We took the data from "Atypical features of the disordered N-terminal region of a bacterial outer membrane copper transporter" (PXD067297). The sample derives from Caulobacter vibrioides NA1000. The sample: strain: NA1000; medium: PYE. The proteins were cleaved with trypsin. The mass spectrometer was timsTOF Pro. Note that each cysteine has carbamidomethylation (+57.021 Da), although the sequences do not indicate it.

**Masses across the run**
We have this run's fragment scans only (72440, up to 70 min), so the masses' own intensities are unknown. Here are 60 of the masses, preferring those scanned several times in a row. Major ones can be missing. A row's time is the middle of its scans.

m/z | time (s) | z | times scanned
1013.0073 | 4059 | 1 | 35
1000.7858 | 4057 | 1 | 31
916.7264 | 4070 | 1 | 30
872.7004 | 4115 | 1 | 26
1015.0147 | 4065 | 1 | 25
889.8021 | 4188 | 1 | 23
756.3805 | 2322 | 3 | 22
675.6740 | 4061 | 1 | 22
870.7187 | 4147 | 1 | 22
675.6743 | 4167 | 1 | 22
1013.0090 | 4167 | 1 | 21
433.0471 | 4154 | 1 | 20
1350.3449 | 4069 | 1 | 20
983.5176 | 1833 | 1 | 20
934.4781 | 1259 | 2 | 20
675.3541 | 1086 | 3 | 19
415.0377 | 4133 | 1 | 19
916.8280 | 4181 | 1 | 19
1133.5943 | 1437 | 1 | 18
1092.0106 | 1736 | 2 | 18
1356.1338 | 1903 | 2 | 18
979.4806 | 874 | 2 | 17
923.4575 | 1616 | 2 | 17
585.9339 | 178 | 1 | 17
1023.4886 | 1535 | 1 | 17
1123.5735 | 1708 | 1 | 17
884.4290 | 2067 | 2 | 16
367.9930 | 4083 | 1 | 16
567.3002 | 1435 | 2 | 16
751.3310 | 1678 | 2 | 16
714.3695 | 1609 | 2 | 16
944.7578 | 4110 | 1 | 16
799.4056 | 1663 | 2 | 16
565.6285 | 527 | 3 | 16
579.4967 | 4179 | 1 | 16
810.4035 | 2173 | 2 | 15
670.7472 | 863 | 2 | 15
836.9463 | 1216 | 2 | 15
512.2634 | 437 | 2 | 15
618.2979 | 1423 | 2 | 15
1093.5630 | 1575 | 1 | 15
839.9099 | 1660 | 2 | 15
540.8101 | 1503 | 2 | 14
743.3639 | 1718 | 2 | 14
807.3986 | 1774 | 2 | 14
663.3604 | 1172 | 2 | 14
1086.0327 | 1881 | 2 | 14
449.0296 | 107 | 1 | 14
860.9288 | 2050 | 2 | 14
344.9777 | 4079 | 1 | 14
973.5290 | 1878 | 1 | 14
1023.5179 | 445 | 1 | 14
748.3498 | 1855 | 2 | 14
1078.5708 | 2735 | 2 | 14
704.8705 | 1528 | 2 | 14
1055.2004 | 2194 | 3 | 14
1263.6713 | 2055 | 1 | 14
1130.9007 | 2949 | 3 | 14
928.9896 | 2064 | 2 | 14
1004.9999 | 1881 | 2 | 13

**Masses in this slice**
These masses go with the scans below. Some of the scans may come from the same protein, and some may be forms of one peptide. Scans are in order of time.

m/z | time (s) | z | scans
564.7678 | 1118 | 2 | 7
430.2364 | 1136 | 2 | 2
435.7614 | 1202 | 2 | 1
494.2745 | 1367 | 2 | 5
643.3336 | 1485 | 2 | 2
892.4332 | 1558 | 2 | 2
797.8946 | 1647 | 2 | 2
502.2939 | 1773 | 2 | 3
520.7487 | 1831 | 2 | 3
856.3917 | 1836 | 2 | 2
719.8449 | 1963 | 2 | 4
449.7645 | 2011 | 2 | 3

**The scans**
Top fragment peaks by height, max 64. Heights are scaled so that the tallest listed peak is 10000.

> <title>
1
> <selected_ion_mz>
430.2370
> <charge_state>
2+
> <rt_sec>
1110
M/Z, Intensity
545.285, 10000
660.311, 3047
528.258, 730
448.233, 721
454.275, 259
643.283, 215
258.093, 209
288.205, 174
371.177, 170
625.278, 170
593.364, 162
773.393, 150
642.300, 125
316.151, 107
Annotation: y_5+ 593.364
Interpretation: EHVSFLK, possible, 60%
Source protein: TonB-dependent receptor (CCNA_00214, A0A0H3C421), if the peptide is right
Apparently also in the isolation window: SIDPCIR/2 at m/z 430.72, with y_2+ 288.205, b_3+ 316.151, y_3+ 448.233, y_4+ 545.285, y_5+ 660.311, y_6+ 773.393

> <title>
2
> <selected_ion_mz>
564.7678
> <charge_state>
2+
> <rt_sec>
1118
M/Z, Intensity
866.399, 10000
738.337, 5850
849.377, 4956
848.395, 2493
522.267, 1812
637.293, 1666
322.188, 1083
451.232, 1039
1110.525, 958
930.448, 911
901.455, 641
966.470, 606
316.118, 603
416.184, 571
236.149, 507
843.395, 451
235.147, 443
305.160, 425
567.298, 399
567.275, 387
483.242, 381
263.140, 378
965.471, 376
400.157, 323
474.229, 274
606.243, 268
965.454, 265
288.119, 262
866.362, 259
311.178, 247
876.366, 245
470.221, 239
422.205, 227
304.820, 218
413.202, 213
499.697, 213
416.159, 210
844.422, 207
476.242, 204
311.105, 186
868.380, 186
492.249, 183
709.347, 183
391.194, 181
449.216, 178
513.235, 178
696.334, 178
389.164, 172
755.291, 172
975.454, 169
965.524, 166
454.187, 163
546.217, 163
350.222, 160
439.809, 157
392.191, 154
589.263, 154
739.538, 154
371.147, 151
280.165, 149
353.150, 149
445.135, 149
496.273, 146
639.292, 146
Annotation: a_2+ 235.147, b_2+ 263.140, internal TDA 288.119, y_2-NH3+ 305.160, y_2+ 322.188, b_3+ 391.194, y_3+ 451.232, b_4-H2O+ 474.229, y_8++ 483.242, b_4+ 492.249, y_4+ 522.267, b_5-H2O+ 589.263, y_5+ 637.293, y_6+ 738.337, y_7-H2O+ 848.395, y_7-NH3+ 849.377, y_7+ 866.399, y_8+ 965.471
Interpretation: YVQTDAEFR, confident, 99%
Source protein: TonB-dependent receptor (CCNA_00214, A0A0H3C421)

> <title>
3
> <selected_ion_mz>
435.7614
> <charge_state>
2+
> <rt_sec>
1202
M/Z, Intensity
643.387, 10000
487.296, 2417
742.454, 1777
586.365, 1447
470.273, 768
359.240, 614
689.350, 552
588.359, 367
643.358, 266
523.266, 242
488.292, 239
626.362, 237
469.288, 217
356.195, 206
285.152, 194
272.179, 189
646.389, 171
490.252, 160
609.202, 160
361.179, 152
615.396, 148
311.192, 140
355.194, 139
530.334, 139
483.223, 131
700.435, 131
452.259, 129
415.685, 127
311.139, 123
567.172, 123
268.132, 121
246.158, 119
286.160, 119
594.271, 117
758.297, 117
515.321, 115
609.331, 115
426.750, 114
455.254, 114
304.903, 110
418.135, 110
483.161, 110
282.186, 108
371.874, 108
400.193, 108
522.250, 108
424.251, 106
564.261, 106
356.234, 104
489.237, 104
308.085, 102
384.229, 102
Annotation: b_4+ 285.152, internal GVQA 356.195, y_3+ 359.240, precursor-H2O++ 426.750, y_4-H2O+ 469.288, y_4-NH3+ 470.273, y_4+ 487.296, y_5+ 586.365, y_6-NH3+ 626.362, y_6+ 643.387, y_7+ 742.454
Interpretation: GAVGVQALR, confident, 99%
Source protein: TonB-dependent receptor (CCNA_00214, A0A0H3C421)

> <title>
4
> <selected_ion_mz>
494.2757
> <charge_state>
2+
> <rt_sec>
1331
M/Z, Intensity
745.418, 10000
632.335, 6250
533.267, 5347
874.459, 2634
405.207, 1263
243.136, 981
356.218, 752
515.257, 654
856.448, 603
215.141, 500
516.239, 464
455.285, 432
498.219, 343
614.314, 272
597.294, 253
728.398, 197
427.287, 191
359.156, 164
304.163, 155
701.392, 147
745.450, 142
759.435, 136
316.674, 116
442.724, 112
Annotation: a_2+ 215.141, b_2+ 243.136, y_2+ 304.163, y_5++ 316.674, b_3+ 356.218, internal QTE 359.156, y_3+ 405.207, b_4+ 455.285, y_4-H2O+ 515.257, y_4-NH3+ 516.239, y_4+ 533.267, y_5+ 632.335, y_6-NH3+ 728.398, y_6+ 745.418, y_7-H2O+ 856.448, y_7+ 874.459
Interpretation: LELVQTER, confident, 99%
Source protein: TonB-dependent receptor (CCNA_00214, A0A0H3C421)

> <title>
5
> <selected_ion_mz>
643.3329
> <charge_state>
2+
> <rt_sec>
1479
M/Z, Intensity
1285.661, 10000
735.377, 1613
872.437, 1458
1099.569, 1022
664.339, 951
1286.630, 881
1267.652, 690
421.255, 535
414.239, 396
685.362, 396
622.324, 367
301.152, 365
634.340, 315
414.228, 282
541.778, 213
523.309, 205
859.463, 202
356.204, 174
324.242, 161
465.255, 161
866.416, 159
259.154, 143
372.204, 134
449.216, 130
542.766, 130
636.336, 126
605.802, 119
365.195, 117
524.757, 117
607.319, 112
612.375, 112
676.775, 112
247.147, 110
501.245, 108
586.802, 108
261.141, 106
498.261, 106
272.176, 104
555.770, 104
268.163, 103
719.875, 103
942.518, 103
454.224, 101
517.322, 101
Annotation: b_3+ 301.152, internal NLH 365.195, b_4+ 414.239, y_3+ 421.255, y_10-NH3++ 541.778, y_5+ 607.319, b_6+ 622.324, precursor-H2O++ 634.340, y_6+ 664.339, y_7+ 735.377, y_8+ 872.437, y_10+ 1099.569, precursor+ 1285.661
Interpretation: SVNLHAGADFVR, confident, 99%
Source protein: TonB-dependent receptor (CCNA_00214, A0A0H3C421)

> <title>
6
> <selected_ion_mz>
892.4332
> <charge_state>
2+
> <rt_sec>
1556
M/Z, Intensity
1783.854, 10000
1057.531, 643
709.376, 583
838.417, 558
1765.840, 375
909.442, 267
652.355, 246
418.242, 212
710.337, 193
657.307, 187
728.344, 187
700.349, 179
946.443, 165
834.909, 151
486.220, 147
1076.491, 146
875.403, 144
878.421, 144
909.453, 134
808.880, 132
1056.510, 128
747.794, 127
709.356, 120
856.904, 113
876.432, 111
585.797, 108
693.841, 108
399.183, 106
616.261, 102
Annotation: b_4+ 399.183, y_4+ 418.242, b_5+ 486.220, y_6+ 652.355, a_7+ 700.349, y_7+ 709.376, b_7-H2O+ 710.337, b_7+ 728.344, y_8+ 838.417, y_16++ 856.904, b_8+ 875.403, y_9+ 909.453, b_9+ 946.443, y_10+ 1056.510, precursor+ 1783.854
Interpretation: APTESELFAEGPHAATR, confident, 99%
Source protein: TonB-dependent receptor (CCNA_00214, A0A0H3C421)

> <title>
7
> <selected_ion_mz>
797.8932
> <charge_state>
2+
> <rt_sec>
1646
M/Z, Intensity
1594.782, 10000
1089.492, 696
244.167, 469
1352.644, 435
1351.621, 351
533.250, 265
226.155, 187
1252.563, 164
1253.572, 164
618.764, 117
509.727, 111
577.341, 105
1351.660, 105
Annotation: y_2-H2O+ 226.155, y_2+ 244.167, b_9++ 509.727, b_4+ 533.250, y_5+ 577.341, b_10+ 1089.492, b_11+ 1252.563, b_11+ 13C 1253.572, b_12+ 1351.621, precursor+ 1594.782
Interpretation: RNFDAIGDEAYVPK, probable, 90%
Source protein: TonB-dependent receptor (CCNA_00214, A0A0H3C421)

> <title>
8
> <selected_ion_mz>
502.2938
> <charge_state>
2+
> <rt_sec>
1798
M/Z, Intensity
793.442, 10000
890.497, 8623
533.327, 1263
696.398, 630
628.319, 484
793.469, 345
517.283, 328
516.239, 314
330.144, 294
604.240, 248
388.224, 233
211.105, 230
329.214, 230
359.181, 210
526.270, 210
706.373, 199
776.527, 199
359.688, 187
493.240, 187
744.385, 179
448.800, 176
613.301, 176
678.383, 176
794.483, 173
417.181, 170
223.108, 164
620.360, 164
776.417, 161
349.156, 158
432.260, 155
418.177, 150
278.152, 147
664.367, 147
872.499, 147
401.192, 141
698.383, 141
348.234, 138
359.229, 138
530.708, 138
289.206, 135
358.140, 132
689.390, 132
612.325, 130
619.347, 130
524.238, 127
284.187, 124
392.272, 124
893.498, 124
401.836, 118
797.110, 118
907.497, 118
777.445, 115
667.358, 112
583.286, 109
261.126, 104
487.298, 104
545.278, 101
Annotation: y_3-H2O+ 329.214, y_7-H2O++ 388.224, y_5+ 533.327, y_6-H2O+ 678.383, y_6+ 696.398, b_7+ 744.385, y_7-NH3+ 776.417, y_7+ 793.442, y_8-H2O+ 872.499, y_8+ 890.497
Interpretation: IPPYSVSLK, confident, 99%
Source protein: TonB-dependent receptor (CCNA_00214, A0A0H3C421)

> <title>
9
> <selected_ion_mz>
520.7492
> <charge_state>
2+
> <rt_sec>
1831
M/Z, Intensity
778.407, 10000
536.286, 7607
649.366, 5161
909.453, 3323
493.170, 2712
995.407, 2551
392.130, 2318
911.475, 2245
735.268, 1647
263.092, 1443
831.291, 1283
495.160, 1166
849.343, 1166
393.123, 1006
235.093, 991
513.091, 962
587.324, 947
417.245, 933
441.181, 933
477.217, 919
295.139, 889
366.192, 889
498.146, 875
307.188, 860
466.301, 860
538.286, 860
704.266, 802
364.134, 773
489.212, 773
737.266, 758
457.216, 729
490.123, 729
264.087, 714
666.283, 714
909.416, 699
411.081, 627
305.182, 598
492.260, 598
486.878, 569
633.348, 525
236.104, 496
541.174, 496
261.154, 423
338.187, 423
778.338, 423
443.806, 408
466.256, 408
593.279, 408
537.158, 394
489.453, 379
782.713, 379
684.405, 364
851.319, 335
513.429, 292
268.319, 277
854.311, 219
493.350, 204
Annotation: a_2+ 235.093, b_2+ 263.092, y_2+ 338.187, a_3+ 364.134, b_3+ 392.130, y_4+ 536.286, y_5+ 649.366, y_6+ 778.407, y_7+ 909.453
Interpretation: MMELPTYR, confident, 99%
Source protein: Ferrous iron transport protein B (CCNA_00749, A0A0H3C5G5)

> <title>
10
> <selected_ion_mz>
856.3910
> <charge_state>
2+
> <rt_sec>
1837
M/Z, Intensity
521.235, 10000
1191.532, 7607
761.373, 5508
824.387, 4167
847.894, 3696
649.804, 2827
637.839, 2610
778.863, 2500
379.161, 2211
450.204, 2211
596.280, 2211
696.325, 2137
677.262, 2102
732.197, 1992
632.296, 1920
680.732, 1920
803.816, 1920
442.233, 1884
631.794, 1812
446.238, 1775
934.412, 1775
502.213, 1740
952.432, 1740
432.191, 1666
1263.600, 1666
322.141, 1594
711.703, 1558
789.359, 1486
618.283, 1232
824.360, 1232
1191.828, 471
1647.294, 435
Annotation: b_3+ 322.141, internal SYQ 379.161, b_4-H2O+ 432.191, b_4+ 450.204, internal APM[Oxidation]W 502.213, b_5+ 521.235, y_10++ 596.280, b_6+ 618.283, y_11++ 631.794, y_11++ 13C 632.296, y_7+ 761.373, precursor-CH4SO++ 824.387, precursor-NH3++ 847.894, y_10+ 1191.532
Interpretation: ASYQAPM[Oxidation]WSGDVEVR, probable, 90%
Source protein: TonB-dependent receptor (CCNA_00214, A0A0H3C421)

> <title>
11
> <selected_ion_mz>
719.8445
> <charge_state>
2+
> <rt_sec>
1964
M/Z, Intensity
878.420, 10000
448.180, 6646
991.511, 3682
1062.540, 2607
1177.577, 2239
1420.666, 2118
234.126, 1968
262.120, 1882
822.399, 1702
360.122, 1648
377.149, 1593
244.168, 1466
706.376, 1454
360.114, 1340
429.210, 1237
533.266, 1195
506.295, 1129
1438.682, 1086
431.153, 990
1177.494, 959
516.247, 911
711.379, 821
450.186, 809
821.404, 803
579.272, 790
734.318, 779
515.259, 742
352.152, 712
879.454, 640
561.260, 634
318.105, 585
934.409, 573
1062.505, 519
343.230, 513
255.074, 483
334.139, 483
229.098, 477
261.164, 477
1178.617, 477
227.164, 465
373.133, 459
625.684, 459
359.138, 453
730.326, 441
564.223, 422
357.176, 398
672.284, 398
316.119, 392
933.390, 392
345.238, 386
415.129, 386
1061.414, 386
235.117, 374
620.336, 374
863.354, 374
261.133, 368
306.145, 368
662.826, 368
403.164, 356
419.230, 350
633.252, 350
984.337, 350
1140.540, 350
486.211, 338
Relative to scan 7, the neutral mass is about 156.10 Da lighter. Recurring here: scan 7's y_2+. Moved by the same mass: that scan's b_4+ to 377.149 (b_3+ here), b_10+ to 933.390 (b_9+ here).
Annotation: a_2+ 234.126, y_2+ 244.168, b_2+ 262.120, internal FDA 334.139, y_3+ 343.230, internal DAIG 357.176, b_3-H2O+ 359.138, b_3-NH3+ 360.122, internal GDEA 373.133, b_3+ 377.149, b_4-NH3+ 431.153, b_4+ 448.180, y_4+ 506.295, b_5+ 561.260, y_12++ 662.826, y_6+ 706.376, y_7+ 821.404, y_8+ 878.420, b_9+ 933.390, y_9+ 991.511, y_10+ 1062.540, b_11-H2O+ 1177.494, y_11+ 1177.577, precursor+ 1438.682
Interpretation: NFDAIGDEAYVPK, confident, 99%
Source protein: TonB-dependent receptor (CCNA_00214, A0A0H3C421)

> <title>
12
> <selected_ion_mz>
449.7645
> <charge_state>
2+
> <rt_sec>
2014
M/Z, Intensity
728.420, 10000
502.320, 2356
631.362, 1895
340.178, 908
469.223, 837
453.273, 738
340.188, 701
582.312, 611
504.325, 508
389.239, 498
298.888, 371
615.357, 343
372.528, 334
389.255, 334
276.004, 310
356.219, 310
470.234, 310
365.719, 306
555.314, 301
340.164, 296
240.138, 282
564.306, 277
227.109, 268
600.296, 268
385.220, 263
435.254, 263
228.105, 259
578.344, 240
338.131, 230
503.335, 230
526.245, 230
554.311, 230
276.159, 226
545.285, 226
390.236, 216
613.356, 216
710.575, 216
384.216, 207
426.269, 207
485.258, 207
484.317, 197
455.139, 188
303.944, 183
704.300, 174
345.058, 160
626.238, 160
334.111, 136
Annotation: y_2+ 276.159, internal LPE 340.188, internal ELL 356.219, y_3+ 389.239, internal LPEL 453.273, y_4-H2O+ 484.317, internal ELLE 485.258, y_4+ 502.320, internal PELLE 582.312, y_5-H2O+ 613.356, y_5+ 631.362, y_6+ 728.420
Interpretation: GLPELLEK, confident, 99%
Source protein: Ferrous iron transport protein B (CCNA_00749, A0A0H3C5G5)

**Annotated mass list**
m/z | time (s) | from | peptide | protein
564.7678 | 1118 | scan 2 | YVQTDAEFR | TonB-dependent receptor (A0A0H3C421)
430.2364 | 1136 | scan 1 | EHVSFLK (uncertain) | TonB-dependent receptor (A0A0H3C421), if the peptide is right
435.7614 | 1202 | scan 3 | GAVGVQALR | TonB-dependent receptor (A0A0H3C421)
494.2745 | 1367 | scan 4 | LELVQTER | TonB-dependent receptor (A0A0H3C421)
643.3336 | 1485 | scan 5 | SVNLHAGADFVR | TonB-dependent receptor (A0A0H3C421)
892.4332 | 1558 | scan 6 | APTESELFAEGPHAATR | TonB-dependent receptor (A0A0H3C421)
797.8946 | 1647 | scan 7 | RNFDAIGDEAYVPK | TonB-dependent receptor (A0A0H3C421)
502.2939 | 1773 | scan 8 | IPPYSVSLK | TonB-dependent receptor (A0A0H3C421)
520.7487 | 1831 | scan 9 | MMELPTYR | Ferrous iron transport protein B (A0A0H3C5G5)
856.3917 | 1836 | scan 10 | ASYQAPM[Oxidation]WSGDVEVR | TonB-dependent receptor (A0A0H3C421)
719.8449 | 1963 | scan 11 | NFDAIGDEAYVPK | TonB-dependent receptor (A0A0H3C421)
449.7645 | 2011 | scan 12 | GLPELLEK | Ferrous iron transport protein B (A0A0H3C5G5)

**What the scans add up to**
- Scans 2, 3, 4, 5, 6, 7, 8, 10 and 11: 9 peptides of TonB-dependent receptor (CCNA_00214, A0A0H3C421). These scans cover residues 356-363, 368-390, 460-476, 536-544, 561-572 and 583-606 of its 681 residues. Scan 1 may belong here too.
- Scans 9 and 12: 2 peptides of Ferrous iron transport protein B (CCNA_00749, A0A0H3C5G5). These scans cover residues 169-176 and 443-450 of its 631 residues.